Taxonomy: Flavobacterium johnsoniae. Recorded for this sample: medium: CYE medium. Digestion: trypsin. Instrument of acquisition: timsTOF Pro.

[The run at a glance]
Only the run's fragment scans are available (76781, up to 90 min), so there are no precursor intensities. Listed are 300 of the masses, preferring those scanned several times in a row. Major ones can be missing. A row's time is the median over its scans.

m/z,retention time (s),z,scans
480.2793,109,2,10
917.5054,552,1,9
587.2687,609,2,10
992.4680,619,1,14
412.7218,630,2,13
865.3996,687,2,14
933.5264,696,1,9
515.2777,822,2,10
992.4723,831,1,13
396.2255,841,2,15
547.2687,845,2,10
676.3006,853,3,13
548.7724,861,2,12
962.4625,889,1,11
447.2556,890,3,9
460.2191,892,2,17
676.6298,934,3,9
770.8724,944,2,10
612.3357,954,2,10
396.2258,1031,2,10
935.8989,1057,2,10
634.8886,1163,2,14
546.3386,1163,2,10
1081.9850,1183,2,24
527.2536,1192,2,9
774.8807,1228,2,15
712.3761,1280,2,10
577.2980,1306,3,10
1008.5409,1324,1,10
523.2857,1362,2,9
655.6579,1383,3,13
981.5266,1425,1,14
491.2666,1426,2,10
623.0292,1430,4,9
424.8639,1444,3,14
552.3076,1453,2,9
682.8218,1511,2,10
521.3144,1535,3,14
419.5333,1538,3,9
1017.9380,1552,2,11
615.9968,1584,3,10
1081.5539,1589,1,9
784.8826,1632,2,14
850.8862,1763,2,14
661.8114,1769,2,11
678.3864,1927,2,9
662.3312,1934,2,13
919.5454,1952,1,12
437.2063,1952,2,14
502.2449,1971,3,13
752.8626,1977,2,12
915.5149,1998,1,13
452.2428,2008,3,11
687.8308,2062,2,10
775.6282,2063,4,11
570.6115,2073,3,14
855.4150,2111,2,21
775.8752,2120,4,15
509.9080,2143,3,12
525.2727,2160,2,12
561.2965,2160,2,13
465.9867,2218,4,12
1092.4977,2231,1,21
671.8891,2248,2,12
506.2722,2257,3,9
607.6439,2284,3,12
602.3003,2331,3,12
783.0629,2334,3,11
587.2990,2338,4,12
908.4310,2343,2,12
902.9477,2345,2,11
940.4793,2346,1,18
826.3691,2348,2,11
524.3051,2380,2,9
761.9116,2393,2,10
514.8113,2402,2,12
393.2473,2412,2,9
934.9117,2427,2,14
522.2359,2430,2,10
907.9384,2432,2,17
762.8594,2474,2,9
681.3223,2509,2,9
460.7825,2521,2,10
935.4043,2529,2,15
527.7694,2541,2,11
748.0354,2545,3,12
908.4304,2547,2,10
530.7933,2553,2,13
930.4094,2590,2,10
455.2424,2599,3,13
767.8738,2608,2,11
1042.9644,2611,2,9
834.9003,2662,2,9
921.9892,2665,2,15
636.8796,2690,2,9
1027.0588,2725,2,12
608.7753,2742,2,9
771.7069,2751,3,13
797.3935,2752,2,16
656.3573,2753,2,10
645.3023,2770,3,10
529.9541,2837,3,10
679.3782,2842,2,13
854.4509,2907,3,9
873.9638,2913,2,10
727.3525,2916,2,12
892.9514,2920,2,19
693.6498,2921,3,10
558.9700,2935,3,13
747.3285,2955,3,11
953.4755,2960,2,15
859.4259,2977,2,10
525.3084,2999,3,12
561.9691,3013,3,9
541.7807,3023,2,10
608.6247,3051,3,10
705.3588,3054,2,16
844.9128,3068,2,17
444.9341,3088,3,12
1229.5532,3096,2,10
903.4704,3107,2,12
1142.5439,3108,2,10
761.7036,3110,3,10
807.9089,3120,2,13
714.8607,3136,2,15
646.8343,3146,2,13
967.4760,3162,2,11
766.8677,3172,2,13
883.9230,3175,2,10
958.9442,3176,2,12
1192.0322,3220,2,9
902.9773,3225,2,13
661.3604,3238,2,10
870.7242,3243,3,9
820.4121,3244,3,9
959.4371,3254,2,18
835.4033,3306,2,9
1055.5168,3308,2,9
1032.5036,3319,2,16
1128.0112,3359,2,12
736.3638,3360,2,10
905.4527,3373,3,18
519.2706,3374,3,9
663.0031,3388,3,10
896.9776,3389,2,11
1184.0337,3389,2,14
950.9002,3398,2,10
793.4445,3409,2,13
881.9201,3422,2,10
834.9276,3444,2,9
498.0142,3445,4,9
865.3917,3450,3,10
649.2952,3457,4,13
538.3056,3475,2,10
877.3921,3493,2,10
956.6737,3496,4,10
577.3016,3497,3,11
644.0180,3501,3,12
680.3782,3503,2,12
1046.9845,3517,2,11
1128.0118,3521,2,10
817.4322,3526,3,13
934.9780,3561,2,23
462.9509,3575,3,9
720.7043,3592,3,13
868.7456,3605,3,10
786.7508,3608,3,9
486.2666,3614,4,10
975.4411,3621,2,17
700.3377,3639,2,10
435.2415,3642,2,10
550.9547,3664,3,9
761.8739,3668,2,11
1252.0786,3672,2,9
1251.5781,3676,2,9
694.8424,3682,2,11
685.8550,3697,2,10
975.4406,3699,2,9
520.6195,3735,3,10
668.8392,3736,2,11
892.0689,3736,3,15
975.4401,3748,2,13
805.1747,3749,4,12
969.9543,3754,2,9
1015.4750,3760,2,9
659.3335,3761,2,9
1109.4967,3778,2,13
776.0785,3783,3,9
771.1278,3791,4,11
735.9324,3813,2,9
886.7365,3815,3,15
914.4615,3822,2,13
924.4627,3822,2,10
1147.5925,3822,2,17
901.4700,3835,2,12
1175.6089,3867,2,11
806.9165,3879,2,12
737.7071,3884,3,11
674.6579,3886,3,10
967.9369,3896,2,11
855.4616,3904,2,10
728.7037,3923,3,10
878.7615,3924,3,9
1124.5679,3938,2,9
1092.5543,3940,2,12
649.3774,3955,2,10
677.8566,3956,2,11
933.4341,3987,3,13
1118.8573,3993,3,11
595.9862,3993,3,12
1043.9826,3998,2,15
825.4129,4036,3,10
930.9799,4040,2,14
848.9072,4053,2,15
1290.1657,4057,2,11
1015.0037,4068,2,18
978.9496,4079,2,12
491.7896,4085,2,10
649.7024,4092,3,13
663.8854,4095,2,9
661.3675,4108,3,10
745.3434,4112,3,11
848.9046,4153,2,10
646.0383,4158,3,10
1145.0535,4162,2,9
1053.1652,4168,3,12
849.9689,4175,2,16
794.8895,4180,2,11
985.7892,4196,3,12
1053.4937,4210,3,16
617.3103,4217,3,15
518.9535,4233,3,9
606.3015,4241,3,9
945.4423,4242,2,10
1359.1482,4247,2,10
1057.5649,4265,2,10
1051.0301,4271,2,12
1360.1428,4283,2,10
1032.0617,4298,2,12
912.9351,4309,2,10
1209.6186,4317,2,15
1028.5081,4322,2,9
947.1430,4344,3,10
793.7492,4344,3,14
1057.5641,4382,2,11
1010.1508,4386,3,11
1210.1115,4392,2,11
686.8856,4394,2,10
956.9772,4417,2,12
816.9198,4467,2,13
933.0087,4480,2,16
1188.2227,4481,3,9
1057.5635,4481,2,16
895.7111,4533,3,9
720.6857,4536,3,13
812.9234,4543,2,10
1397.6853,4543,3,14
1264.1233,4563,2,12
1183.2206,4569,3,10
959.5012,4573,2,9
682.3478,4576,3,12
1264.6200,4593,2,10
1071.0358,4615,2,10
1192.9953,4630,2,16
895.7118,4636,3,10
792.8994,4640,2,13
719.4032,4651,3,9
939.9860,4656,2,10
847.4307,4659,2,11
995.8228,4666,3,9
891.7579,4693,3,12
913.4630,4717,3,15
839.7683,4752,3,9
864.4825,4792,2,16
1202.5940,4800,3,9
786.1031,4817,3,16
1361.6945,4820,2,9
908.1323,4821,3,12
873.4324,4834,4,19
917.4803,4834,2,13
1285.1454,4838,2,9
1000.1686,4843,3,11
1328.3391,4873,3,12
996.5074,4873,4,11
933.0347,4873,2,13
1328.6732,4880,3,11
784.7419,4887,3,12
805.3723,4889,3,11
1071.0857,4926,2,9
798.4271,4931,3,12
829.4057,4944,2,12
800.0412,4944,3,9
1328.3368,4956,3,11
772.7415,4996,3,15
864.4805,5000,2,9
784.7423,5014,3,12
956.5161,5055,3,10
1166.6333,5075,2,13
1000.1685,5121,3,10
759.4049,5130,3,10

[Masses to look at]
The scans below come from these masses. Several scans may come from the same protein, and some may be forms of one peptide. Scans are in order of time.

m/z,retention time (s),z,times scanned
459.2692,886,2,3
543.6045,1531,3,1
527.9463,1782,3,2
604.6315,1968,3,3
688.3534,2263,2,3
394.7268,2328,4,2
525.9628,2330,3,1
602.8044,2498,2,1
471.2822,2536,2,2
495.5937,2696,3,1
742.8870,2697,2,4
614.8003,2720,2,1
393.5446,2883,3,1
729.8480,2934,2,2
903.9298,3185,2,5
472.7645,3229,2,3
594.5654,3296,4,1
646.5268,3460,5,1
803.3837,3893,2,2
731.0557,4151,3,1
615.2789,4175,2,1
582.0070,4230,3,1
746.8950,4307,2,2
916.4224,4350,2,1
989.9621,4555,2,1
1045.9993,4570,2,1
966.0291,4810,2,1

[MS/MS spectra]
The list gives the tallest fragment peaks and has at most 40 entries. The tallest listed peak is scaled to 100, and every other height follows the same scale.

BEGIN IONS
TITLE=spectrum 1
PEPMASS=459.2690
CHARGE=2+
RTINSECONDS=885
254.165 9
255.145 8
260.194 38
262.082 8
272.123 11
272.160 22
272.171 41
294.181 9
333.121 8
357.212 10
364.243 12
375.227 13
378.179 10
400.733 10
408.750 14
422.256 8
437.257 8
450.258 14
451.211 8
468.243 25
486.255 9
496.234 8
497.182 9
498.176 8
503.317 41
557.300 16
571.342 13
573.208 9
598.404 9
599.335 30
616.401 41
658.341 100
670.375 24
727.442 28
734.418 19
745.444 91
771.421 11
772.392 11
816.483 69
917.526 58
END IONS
Putative peptide: TAELKDLK - confident
Source protein: DnaJ domain-containing protein (SAMN05444388_10799, A0A1M6YBL3)
Annotation:
y2	260.194
y3	375.227
y4	503.317
y5	616.401
y6	745.444
y7	816.483
y7^2	408.750
b5^2	272.160
b6	658.341
b7	771.421
y3-18	357.212
y6-18	727.442
precursor-18^2	450.258
precursor	917.526
int(ELKD)	486.255

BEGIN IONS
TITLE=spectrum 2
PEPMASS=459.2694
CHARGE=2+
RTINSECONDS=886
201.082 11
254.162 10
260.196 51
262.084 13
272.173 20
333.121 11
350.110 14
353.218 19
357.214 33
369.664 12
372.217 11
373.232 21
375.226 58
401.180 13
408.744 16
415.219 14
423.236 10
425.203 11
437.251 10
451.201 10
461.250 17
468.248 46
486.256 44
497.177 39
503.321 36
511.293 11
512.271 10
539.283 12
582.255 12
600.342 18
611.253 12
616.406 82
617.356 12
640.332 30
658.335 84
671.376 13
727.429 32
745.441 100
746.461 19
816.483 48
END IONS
The same precursor as scan 1 and at about the same time. The peaks in common include scan 1's b6, y2, y3, y4, y5, y6, y7 and y7^2.
Putative peptide: TAELKDLK - confident
Source protein: DnaJ domain-containing protein (SAMN05444388_10799, A0A1M6YBL3)
Annotation:
y2	260.196
y3	375.226
y4	503.321
y5	616.406
y6	745.441
y6^2	373.232
y7	816.483
y7^2	408.744
b4	415.219
b6	658.335
y3-18	357.214
y6-18	727.429
b6-18	640.332
int(ELKD)	486.256

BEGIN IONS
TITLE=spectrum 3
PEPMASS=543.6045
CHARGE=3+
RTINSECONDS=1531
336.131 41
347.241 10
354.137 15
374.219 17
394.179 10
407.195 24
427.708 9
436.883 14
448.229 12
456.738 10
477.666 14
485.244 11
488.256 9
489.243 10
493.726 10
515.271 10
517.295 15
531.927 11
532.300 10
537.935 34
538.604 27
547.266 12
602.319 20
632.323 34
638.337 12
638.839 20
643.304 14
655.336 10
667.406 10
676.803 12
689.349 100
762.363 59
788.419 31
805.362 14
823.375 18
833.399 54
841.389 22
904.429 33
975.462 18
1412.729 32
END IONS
Putative peptide: ESHPDKFVGDEAGLK - confident
Source protein: DnaJ domain-containing protein (SAMN05444388_10799, A0A1M6YBL3)
Annotation:
y5	517.295
y6	632.323
y7	689.349
y8	788.419
y10^2	532.300
y12^2	638.337
y13	1412.729
b3	354.137
b7	841.389
b3-18	336.131
b7-18	823.375
b13-17^2	676.803
precursor-17^3	537.935
int(PDKF)	488.256

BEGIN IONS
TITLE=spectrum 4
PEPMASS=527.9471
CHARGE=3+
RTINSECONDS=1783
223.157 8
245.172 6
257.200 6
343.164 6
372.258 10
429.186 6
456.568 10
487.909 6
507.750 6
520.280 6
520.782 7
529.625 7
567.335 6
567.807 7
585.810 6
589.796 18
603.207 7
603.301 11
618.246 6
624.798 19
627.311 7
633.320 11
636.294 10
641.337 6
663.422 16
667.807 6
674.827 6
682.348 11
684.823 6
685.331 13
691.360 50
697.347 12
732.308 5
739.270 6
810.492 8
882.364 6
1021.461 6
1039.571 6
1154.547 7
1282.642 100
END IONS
Putative peptide: SLVNEDNFYKKPK - confident
Source protein: NTE family protein (SAMN05444388_10988, A0A1M5S1J3)
Annotation:
y3	372.258
y5	663.422
y6	810.492
y8	1039.571
y8^2	520.280
y10	1282.642
y11^2	691.360
y10-17^2	633.320
y11-18^2	682.348
int(VNE)	343.164
y8^2 isotope	520.782

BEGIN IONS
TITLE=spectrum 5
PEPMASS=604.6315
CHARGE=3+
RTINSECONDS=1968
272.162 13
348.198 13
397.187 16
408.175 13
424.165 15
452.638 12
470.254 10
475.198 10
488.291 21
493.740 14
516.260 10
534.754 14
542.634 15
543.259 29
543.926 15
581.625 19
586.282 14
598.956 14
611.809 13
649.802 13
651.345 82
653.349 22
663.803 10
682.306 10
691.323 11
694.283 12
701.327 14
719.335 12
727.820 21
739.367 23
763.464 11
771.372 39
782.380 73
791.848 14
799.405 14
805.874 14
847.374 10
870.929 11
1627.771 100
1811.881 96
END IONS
Putative peptide: AISSHKDYQMYEAIR - confident
Source protein: Phenylalanine-4-hydroxylase (SAMN05444388_11391, A0A1M5UBZ9)
Annotation:
y4	488.291
y5	651.345
y6	782.380
y13	1627.771
y13^3	543.259
y14^2	870.929
b3	272.162
b7	739.367
y10-18^2	649.802
y13-17^2	805.874
precursor-17^3	598.956
precursor	1811.881

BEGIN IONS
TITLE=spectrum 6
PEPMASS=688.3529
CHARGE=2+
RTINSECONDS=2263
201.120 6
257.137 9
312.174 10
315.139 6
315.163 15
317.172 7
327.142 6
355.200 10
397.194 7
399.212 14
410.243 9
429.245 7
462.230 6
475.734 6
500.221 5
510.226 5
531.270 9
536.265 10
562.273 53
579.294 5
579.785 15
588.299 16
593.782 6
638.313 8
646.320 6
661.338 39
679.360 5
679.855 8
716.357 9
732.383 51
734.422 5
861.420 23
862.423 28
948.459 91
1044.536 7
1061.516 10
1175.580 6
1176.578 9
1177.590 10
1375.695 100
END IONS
Putative peptide: TVNLSEAVYSHR - confident
Source protein: Zinc metallopeptidase (SAMN05444388_11180, A0A1M7EYP1)
Annotation:
y2	312.174
y3	399.212
y4	562.273
y5	661.338
y6	732.383
y7	861.420
y8	948.459
y9	1061.516
y9^2	531.270
y10	1175.580
y10^2	588.299
b2	201.120
b3	315.163
y10-18^2	579.294
y10-17^2	579.785
b4-18	410.243
precursor-18^2	679.360
precursor	1375.695
precursor-18^2 isotope	679.855
y10 isotope	1176.578
y10 2nd isotope	1177.590

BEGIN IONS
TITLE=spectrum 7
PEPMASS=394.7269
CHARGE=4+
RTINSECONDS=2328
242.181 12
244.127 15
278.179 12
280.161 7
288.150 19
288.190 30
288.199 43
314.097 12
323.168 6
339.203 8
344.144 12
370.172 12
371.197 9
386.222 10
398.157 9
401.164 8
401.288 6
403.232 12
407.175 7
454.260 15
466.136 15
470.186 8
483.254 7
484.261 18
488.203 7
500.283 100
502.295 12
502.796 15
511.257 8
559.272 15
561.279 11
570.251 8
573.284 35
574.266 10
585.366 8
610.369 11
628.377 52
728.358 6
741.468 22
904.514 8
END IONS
Putative peptide: IKDTDVYIKPDIR - confident
Source protein: NTE family protein (SAMN05444388_10988, A0A1M5S1J3)
Annotation:
y2	288.199
y3	403.232
y4	500.283
y5	628.377
y6	741.468
y7	904.514
y8^2	502.295
b2	242.181
b5	573.284
y4-17	483.254
y5-18	610.369
b3-18	339.203
int(KD)	244.127
int(IKPD)	454.260

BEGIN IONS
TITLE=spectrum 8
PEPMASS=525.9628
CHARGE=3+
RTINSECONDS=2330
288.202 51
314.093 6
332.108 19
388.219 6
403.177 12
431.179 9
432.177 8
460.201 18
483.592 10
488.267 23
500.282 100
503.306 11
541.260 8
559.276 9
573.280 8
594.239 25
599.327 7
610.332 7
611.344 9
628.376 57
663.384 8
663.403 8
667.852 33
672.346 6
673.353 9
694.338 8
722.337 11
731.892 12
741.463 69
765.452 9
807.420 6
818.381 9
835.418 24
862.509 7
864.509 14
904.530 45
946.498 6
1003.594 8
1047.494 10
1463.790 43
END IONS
Same neutral mass as scan 7, in a different charge state and at about the same time. Recurring here: that scan's b5, y2, y4, y5, y6 and y7.
Putative peptide: IKDTDVYIKPDIR - confident
Source protein: NTE family protein (SAMN05444388_10988, A0A1M5S1J3)
Annotation:
y2	288.202
y4	500.282
y5	628.376
y6	741.463
y7	904.530
y8	1003.594
y10^2	610.332
y11^2	667.852
y12^2	731.892
y12^3	488.267
b5	573.280
b6	672.346
b7	835.418
y5-17	611.344
b7-17	818.381
a7	807.420
int(DTD)	332.108
int(DTDV)	431.179
int(KDTD)	460.201

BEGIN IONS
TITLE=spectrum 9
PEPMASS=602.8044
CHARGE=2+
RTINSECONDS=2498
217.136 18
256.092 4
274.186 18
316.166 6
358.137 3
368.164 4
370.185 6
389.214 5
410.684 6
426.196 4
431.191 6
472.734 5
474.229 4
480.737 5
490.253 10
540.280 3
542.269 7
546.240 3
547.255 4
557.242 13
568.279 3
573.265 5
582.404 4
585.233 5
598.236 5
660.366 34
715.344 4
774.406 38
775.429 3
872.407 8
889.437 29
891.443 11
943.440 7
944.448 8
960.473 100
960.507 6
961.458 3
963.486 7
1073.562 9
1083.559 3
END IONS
Putative peptide: MLADNGITDVR - confident
Source protein: Zinc metallopeptidase (SAMN05444388_11180, A0A1M7EYP1)
Annotation:
y2	274.186
y3	389.214
y4	490.253
y6	660.366
y7	774.406
y8	889.437
y9	960.473
y9^2	480.737
y10	1073.562
b3	316.166
b4	431.191
b7	715.344
y8-17	872.407
y9-17	943.440
b6-17	585.233
a2	217.136
int(ADNG)	358.137
y9-17 isotope	944.448

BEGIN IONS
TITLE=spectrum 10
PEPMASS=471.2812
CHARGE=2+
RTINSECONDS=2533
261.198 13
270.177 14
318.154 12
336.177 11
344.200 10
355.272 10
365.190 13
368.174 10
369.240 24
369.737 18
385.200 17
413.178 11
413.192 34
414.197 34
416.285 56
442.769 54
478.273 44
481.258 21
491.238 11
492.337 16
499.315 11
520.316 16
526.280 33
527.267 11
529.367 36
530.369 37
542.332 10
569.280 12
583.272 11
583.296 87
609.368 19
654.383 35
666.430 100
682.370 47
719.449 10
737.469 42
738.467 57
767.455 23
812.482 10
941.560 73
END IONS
Putative peptide: GFAHIGVLK - confident
Source protein: NTE family protein (SAMN05444388_10988, A0A1M5S1J3)
Annotation:
y4	416.285
y5	529.367
y6	666.430
y7	737.469
y7^2	369.240
y8^2	442.769
b4	413.192
b5	526.280
b6	583.296
b7	682.370
a4	385.200
precursor	941.560

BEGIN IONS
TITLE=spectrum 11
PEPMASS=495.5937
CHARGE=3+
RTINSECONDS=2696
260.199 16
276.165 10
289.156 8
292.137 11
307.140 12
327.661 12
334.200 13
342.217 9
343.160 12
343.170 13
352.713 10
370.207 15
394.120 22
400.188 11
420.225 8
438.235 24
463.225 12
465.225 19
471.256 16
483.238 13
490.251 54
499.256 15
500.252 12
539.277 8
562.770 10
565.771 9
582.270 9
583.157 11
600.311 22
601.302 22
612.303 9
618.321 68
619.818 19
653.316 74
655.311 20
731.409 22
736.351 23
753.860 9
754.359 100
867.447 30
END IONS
Putative peptide: FKPGSTITYDDLK - confident
Source protein: NTE family protein (SAMN05444388_10988, A0A1M5S1J3)
Annotation:
y2	260.199
y4	490.251
y5	653.316
y6	754.359
y7	867.447
b2	276.165
b6	618.321
b7	731.409
y6-18	736.351
b5-17	500.252
b6-18	600.311
b6-17	601.302
int(PGST)	343.160
int(KPGS)	370.207

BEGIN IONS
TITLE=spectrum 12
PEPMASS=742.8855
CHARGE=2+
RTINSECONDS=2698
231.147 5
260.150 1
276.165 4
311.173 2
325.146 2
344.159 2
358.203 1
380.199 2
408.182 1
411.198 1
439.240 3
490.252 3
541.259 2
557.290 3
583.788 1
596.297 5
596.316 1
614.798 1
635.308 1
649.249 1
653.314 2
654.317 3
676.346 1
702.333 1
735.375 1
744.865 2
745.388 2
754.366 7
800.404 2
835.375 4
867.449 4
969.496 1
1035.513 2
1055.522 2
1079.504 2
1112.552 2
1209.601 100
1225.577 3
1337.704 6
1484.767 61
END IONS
The same neutral mass as scan 11, at another charge and at about the same time. Recurring here: that scan's y4, y5, y6 and y7.
Putative peptide: FKPGSTITYDDLK - confident
Source protein: NTE family protein (SAMN05444388_10988, A0A1M5S1J3)
Annotation:
y4	490.252
y5	653.314
y6	754.366
y7	867.449
y9	1055.522
y10	1112.552
y11	1209.601
y12	1337.704
b11	1225.577
y3-17	358.203
y5-18	635.308
y11-18^2	596.297
precursor	1484.767
int(PGSTIT)	557.290

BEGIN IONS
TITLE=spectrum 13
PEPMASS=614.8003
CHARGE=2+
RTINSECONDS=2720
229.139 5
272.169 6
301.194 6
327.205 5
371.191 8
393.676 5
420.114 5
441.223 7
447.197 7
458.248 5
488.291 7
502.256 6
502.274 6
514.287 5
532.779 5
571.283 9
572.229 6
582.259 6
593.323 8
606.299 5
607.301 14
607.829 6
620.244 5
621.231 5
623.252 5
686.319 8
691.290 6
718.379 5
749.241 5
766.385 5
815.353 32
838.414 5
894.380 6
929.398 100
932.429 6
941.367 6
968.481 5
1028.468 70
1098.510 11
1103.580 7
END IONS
Putative peptide: SLVNEDNFYK - confident
Source protein: NTE family protein (SAMN05444388_10988, A0A1M5S1J3)
Annotation:
y4	571.283
y5	686.319
y6	815.353
y7	929.398
y8	1028.468

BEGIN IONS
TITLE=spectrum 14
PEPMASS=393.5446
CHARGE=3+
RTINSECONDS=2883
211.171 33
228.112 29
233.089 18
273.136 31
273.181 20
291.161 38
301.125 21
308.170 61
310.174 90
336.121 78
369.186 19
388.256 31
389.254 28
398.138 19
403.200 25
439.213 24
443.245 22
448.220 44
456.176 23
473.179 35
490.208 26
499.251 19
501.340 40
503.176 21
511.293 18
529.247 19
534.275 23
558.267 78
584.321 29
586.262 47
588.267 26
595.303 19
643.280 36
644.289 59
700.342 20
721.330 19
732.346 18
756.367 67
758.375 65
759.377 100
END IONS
Putative peptide: LGLHYDGLYK - confident
Source protein: NTE family protein (SAMN05444388_10988, A0A1M5S1J3)
Annotation:
y2	310.174
y5	595.303
y6	758.375
y7^2	448.220
b5	584.321
b7	756.367
y7-18^2	439.213
int(GLH)	308.170
int(YDG)	336.121
int(HYDG)	473.179

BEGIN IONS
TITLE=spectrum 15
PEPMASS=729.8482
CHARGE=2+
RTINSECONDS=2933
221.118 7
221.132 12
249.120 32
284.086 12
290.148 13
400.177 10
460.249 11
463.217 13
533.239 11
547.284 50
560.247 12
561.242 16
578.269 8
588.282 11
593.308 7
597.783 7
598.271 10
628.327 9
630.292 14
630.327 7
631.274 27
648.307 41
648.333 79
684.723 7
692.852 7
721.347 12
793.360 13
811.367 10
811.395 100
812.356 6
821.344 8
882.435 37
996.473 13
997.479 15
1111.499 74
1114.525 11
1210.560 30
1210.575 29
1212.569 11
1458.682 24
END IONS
Putative peptide: TFVDNAYTSGIDR - confident
Source protein: DUF3078 domain-containing protein (SAMN05444388_101769, A0A1M5HAW1)
Annotation:
y2	290.148
y4	460.249
y5	547.284
y6	648.333
y7	811.395
y8	882.435
y9	996.473
y10	1111.499
y11	1210.575
b2	249.120
b4	463.217
b6	648.307
b7	811.367
y6-18	630.327
b6-18	630.292
b6-17	631.274
b7-18	793.360
a2	221.132
precursor-17^2	721.347
precursor	1458.682
y9 isotope	997.479

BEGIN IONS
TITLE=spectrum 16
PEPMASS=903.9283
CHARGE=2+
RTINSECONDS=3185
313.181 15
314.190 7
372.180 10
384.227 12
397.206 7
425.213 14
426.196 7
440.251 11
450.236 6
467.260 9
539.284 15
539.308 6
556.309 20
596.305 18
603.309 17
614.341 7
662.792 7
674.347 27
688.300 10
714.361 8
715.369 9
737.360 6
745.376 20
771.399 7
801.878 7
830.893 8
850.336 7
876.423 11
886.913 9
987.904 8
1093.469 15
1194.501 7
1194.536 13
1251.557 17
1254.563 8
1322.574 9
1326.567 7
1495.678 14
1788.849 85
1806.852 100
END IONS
Putative peptide: QAITAAGTGC(cam)MAALDAER - confident
Source protein: Thioredoxin reductase (SAMN05444388_103181, A0A1M5KRI0)
Annotation:
y5	603.309
y6	674.347
y7	745.376
y8	876.423
y10	1093.469
y11	1194.536
y12	1251.557
y13	1322.574
b3	313.181
b6	556.309
b9	771.399
y14-18^2	688.300
y17-18^2	830.893
b4-17	397.206
b5-18	467.260
b6-17	539.284
b7-17	596.305
precursor	1806.852

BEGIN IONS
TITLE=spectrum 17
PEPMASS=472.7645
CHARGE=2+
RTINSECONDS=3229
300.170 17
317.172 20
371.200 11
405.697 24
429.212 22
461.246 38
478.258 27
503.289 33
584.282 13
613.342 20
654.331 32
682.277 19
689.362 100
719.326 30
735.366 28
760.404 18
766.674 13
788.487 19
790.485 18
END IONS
Putative peptide: ALAWLENK - probable
Source protein: Zinc metallopeptidase (SAMN05444388_11180, A0A1M7EYP1)
Annotation:
y4	503.289
y5	689.362
y6	760.404
int(WLE)	429.212

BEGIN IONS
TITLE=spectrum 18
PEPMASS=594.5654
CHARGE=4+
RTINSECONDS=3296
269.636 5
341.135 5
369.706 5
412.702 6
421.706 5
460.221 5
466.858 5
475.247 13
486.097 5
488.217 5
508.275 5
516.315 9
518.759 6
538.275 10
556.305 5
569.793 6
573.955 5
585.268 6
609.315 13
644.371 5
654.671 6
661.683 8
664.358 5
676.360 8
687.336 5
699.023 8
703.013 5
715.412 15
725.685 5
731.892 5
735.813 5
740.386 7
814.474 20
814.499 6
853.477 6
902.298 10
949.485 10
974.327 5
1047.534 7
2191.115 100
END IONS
Putative peptide: ALPNEFPKEISLSPDKAEHPR - probable
Source protein: cysteine desulfurase (Fjoh_4655, A5FAW9)
Annotation:
y4	538.275
y4^2	269.636
y5	609.315
y8	949.485
y8^2	475.247
y9^2	518.759
y18^2	1047.534
y19	2191.115
int(PNEF)	488.217
int(PNEFP)	585.268

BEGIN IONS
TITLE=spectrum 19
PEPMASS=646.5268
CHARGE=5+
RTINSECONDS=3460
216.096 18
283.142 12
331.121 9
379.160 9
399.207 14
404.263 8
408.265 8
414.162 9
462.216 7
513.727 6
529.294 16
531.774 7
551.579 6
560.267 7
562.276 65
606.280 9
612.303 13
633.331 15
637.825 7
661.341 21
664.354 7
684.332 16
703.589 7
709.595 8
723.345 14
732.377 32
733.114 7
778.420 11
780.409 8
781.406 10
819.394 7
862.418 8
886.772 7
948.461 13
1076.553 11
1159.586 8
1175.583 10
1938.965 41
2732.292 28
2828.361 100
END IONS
Compared with scan 6, this peptide measures about 1852.91 Da heavier. Recurring here: that scan's y3, y4, y5, y6, y8 and y10.
Putative peptide: VISTPGQLTDHYNPSDKTVNLSEAVYSHR - probable
Source protein: Zinc metallopeptidase (SAMN05444388_11180, A0A1M7EYP1)
Annotation:
y3	399.207
y4	562.276
y5	661.341
y6	732.377
y8	948.461
y10	1175.583
y11^2	637.825
y25	2828.361
b20^3	723.345
int(PGQ)	283.142
int(NPSD)	414.162

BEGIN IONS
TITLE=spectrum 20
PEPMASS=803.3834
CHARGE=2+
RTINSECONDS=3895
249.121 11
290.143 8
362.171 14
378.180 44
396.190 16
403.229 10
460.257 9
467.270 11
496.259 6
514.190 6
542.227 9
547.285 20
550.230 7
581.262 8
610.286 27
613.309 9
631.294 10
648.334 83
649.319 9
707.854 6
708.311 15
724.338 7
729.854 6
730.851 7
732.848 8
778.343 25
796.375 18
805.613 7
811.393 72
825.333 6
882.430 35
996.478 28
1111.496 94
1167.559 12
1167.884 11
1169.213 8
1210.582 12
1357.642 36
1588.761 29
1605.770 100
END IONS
Against scan 15, the neutral mass is about 147.07 Da heavier. Shared peaks include that scan's y4, y5, y6, y7, y8, y9, y10 and y11. Shifted by that mass: that scan's b2 to 396.190 (b3 here), b4 to 610.286 (b5 here).
Putative peptide: FTFVDNAYTSGIDR - confident
Source protein: DUF3078 domain-containing protein (SAMN05444388_101769, A0A1M5HAW1)
Annotation:
y2	290.143
y3	403.229
y4	460.257
y5	547.285
y6	648.334
y7	811.393
y8	882.430
y9	996.478
y10	1111.496
y11	1210.582
y12	1357.642
y13^2	729.854
b2	249.121
b3	396.190
b5	610.286
b6	724.338
y6-17	631.294
b3-18	378.180
b7-17	778.343
int(FVD)	362.171

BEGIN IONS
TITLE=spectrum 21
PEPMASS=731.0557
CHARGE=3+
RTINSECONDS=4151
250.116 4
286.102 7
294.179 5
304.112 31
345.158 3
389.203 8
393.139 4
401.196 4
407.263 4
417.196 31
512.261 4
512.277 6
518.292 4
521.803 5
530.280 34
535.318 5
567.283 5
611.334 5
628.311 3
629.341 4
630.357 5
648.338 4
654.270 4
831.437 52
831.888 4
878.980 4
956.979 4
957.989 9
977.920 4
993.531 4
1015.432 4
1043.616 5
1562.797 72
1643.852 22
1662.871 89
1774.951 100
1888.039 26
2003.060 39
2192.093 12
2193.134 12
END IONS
Putative peptide: STDLIVGNSFDHKEIQLFK - confident
Source protein: cysteine desulfurase (Fjoh_4655, A5FAW9)
Annotation:
y2	294.179
y3	407.263
y4	535.318
y8^2	521.803
y13	1562.797
y14^2	831.437
y15	1774.951
y16	1888.039
y17	2003.060
b3	304.112
b4	417.196
b5	530.280
b6	629.341
y4-17	518.292
y14-18	1643.852
y15-18^2	878.980
y17-17^2	993.531
b3-18	286.102
b5-18	512.277
b6-18	611.334
a4	389.203

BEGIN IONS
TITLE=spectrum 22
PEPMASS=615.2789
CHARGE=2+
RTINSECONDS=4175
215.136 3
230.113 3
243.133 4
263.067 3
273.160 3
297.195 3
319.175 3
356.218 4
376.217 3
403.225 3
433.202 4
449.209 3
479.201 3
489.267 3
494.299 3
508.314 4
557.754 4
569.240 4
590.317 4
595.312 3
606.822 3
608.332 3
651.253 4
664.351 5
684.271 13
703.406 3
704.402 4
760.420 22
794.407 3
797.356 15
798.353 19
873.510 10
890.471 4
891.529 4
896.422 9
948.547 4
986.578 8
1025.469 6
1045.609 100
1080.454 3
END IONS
Putative peptide: GFEVLDC(cam)FDK - confident
Source protein: Ribose-phosphate pyrophosphokinase (SAMN05444388_10957, A0A1M5RYJ3)
Annotation:
y4	569.240
y5	684.271
y6	797.356
y7	896.422
y8	1025.469
Probably mixed in: EILLGIDVQTK (2+, m/z 614.86): b3 356.218, y5 590.317, y6 703.406, y7 760.420, y8 873.510

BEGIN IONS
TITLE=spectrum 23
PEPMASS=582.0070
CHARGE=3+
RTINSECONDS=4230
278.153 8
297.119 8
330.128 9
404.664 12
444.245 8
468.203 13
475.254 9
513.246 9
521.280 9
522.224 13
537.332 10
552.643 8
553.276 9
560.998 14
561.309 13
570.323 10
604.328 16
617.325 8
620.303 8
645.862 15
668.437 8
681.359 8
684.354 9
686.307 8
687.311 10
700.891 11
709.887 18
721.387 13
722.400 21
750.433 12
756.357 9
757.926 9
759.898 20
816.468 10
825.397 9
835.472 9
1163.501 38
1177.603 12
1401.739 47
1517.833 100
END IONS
Putative peptide: ILVQITNLQSIDKMK - confident
Source protein: NTE family protein (SAMN05444388_10988, A0A1M5S1J3)
Annotation:
y2	278.153
y4	521.280
y6	721.387
y10	1177.603
y11^2	645.862
y12^2	709.887
y13	1517.833
b6	668.437
y5-17	617.325
y12-17	1401.739
y12-18^2	700.891
int(SIDK)	444.245

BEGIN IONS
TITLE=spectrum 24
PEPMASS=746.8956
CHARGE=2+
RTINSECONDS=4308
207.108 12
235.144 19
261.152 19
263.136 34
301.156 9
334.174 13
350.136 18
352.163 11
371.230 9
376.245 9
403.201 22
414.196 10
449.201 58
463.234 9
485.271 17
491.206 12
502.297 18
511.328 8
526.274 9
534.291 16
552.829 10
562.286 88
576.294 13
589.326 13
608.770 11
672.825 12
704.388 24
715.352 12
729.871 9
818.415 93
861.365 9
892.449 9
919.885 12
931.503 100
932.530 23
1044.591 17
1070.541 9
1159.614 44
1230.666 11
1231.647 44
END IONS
Putative peptide: VYADIINAMQLNK - confident
Source protein: Ribose-phosphate pyrophosphokinase (SAMN05444388_10957, A0A1M5RYJ3)
Annotation:
y2	261.152
y4	502.297
y6	704.388
y7	818.415
y8	931.503
y9	1044.591
y10	1159.614
y11	1230.666
b2	263.136
b3	334.174
b4	449.201
b5	562.286
y4-17	485.271
a2	235.144
a5	534.291
int(YAD)	350.136

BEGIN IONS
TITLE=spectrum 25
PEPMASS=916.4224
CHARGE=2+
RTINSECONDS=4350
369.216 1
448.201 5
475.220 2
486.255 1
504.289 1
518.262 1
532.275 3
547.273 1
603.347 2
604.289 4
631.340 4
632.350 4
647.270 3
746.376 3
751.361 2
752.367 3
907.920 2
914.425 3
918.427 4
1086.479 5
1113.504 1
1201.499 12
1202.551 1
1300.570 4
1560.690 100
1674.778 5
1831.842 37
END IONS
Putative peptide: TGLPYVDGDYFGVDEGK - confident
Source protein: DUF3078 domain-containing protein (SAMN05444388_101769, A0A1M5HAW1)
Annotation:
y4	448.201
y5	547.273
y6	604.289
y7	751.361
y8	914.425
y10	1086.479
y11	1201.499
y12	1300.570
y14	1560.690
b4	369.216
b5	532.275
b6	631.340
b7	746.376
b9	918.427
a6	603.347
precursor-17^2	907.920
precursor	1831.842
int(PYVD)	475.220
int(PYVDGD)	647.270

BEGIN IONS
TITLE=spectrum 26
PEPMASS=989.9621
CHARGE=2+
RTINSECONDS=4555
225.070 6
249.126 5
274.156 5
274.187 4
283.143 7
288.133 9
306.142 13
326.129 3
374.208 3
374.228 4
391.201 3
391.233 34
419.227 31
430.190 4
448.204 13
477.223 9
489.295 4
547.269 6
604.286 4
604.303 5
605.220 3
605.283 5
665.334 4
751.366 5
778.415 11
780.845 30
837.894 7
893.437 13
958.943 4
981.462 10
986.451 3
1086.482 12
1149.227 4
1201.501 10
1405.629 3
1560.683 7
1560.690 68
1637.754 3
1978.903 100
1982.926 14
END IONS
Relative to scan 25, this peptide measures about 147.08 Da heavier. The peaks in common include that scan's y4, y5, y6, y7, y10, y11 and y14. Moved by the same mass: scan 25's b6 to 778.415 (b7 here), b7 to 893.437 (b8 here).
Putative peptide: FTGLPYVDGDYFGVDEGK - confident
Source protein: DUF3078 domain-containing protein (SAMN05444388_101769, A0A1M5HAW1)
Annotation:
y4	448.204
y5	547.269
y6	604.286
y7	751.366
y10	1086.482
y11	1201.501
y14	1560.683
y14^2	780.845
b2	249.126
b3	306.142
b4	419.227
b7	778.415
b8	893.437
y4-18	430.190
b3-18	288.133
a4	391.233
precursor-17^2	981.462
precursor	1978.903
int(LPY)	374.208

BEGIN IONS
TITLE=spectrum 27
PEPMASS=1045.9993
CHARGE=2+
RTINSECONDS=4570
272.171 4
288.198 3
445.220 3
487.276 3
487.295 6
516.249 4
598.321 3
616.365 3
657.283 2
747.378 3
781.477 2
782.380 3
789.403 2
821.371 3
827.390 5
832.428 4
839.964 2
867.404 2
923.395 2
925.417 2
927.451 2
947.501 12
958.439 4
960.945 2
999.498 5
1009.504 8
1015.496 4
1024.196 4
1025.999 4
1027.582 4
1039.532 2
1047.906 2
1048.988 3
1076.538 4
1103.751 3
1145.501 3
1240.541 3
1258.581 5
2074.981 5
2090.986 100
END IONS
Putative peptide: AVADLQNDMGELSEMAQIR - confident
Source protein: Phenylalanine-4-hydroxylase (SAMN05444388_11391, A0A1M5UBZ9)
Annotation:
y2	288.198
y4	487.295
y6	747.378
y8	947.501
y9	1076.538
y16^2	925.417
y17^2	960.945
b6	598.321
b8	827.390
b9	958.439
b12-17	1240.541
precursor	2090.986

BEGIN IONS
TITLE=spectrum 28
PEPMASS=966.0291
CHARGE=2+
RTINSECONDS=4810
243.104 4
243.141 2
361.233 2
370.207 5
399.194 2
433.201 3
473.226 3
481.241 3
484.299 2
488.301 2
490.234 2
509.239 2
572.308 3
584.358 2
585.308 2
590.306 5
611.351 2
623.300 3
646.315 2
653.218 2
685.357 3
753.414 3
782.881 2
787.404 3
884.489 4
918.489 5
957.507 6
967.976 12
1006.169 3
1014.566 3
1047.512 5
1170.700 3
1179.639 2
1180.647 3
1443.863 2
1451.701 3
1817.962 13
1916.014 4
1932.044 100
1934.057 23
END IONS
Putative peptide: IPSINDIFIQTVTENKV - probable
Source protein: ABC-2 type transport system ATP-binding protein (SAMN05444388_102630, A0A1M5JP56)
Annotation:
y5	590.306
y8	918.489
y16	1817.962
b7	753.414
y5-18	572.308
y9-17	1014.566
b6-17	623.300
precursor-17^2	957.507

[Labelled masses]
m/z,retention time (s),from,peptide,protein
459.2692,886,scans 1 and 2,TAELKDLK,DnaJ domain-containing protein (A0A1M6YBL3)
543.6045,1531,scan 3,ESHPDKFVGDEAGLK,DnaJ domain-containing protein (A0A1M6YBL3)
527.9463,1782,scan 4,SLVNEDNFYKKPK,NTE family protein (A0A1M5S1J3)
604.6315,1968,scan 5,AISSHKDYQMYEAIR,Phenylalanine-4-hydroxylase (A0A1M5UBZ9)
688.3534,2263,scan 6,TVNLSEAVYSHR,Zinc metallopeptidase (A0A1M7EYP1)
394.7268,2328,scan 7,IKDTDVYIKPDIR,NTE family protein (A0A1M5S1J3)
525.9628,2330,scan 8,IKDTDVYIKPDIR,NTE family protein (A0A1M5S1J3)
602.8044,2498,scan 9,MLADNGITDVR,Zinc metallopeptidase (A0A1M7EYP1)
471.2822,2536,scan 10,GFAHIGVLK,NTE family protein (A0A1M5S1J3)
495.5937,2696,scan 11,FKPGSTITYDDLK,NTE family protein (A0A1M5S1J3)
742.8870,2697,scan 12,FKPGSTITYDDLK,NTE family protein (A0A1M5S1J3)
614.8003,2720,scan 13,SLVNEDNFYK,NTE family protein (A0A1M5S1J3)
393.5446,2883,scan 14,LGLHYDGLYK,NTE family protein (A0A1M5S1J3)
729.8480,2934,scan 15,TFVDNAYTSGIDR,DUF3078 domain-containing protein (A0A1M5HAW1)
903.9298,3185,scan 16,QAITAAGTGC(cam)MAALDAER,Thioredoxin reductase (A0A1M5KRI0)
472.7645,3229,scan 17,ALAWLENK,Zinc metallopeptidase (A0A1M7EYP1)
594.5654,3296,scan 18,ALPNEFPKEISLSPDKAEHPR,cysteine desulfurase (A5FAW9)
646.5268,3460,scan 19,VISTPGQLTDHYNPSDKTVNLSEAVYSHR,Zinc metallopeptidase (A0A1M7EYP1)
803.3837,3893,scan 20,FTFVDNAYTSGIDR,DUF3078 domain-containing protein (A0A1M5HAW1)
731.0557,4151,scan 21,STDLIVGNSFDHKEIQLFK,cysteine desulfurase (A5FAW9)
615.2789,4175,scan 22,GFEVLDC(cam)FDK,Ribose-phosphate pyrophosphokinase (A0A1M5RYJ3)
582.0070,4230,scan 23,ILVQITNLQSIDKMK,NTE family protein (A0A1M5S1J3)
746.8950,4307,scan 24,VYADIINAMQLNK,Ribose-phosphate pyrophosphokinase (A0A1M5RYJ3)
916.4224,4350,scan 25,TGLPYVDGDYFGVDEGK,DUF3078 domain-containing protein (A0A1M5HAW1)
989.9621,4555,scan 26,FTGLPYVDGDYFGVDEGK,DUF3078 domain-containing protein (A0A1M5HAW1)
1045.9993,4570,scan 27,AVADLQNDMGELSEMAQIR,Phenylalanine-4-hydroxylase (A0A1M5UBZ9)
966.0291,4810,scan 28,IPSINDIFIQTVTENKV,ABC-2 type transport system ATP-binding protein (A0A1M5JP56)

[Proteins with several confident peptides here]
- Scans 1, 2 and 3: 2 peptides of DnaJ domain-containing protein (SAMN05444388_10799, A0A1M6YBL3). These scans cover residues 16-23 and 32-46 of its 146 residues.
- Scans 4, 7, 8, 10, 11, 12, 13, 14 and 23: 7 peptides of NTE family protein (SAMN05444388_10988, A0A1M5S1J3). These scans cover residues 65-73, 274-288, 291-303, 333-345, 377-389 and 432-441 of its 760 residues.
- Scans 5 and 27: 2 peptides of Phenylalanine-4-hydroxylase (SAMN05444388_11391, A0A1M5UBZ9). These scans cover residues 159-173 and 195-213 of its 586 residues.
- Scans 6, 9, 17 and 19: 4 peptides of Zinc metallopeptidase (SAMN05444388_11180, A0A1M7EYP1). These scans cover residues 48-87 and 175-182 of its 227 residues.
- Scans 15, 20, 25 and 26: 4 peptides of DUF3078 domain-containing protein (SAMN05444388_101769, A0A1M5HAW1). These scans cover residues 196-227 of its 316 residues.
- Scans 18 and 21: 2 peptides of cysteine desulfurase (Fjoh_4655, A5FAW9). These scans cover residues 26-46 and 219-237 of its 644 residues.
- Scans 22 and 24: 2 peptides of Ribose-phosphate pyrophosphokinase (SAMN05444388_10957, A0A1M5RYJ3). These scans cover residues 100-112 and 244-253 of its 275 residues.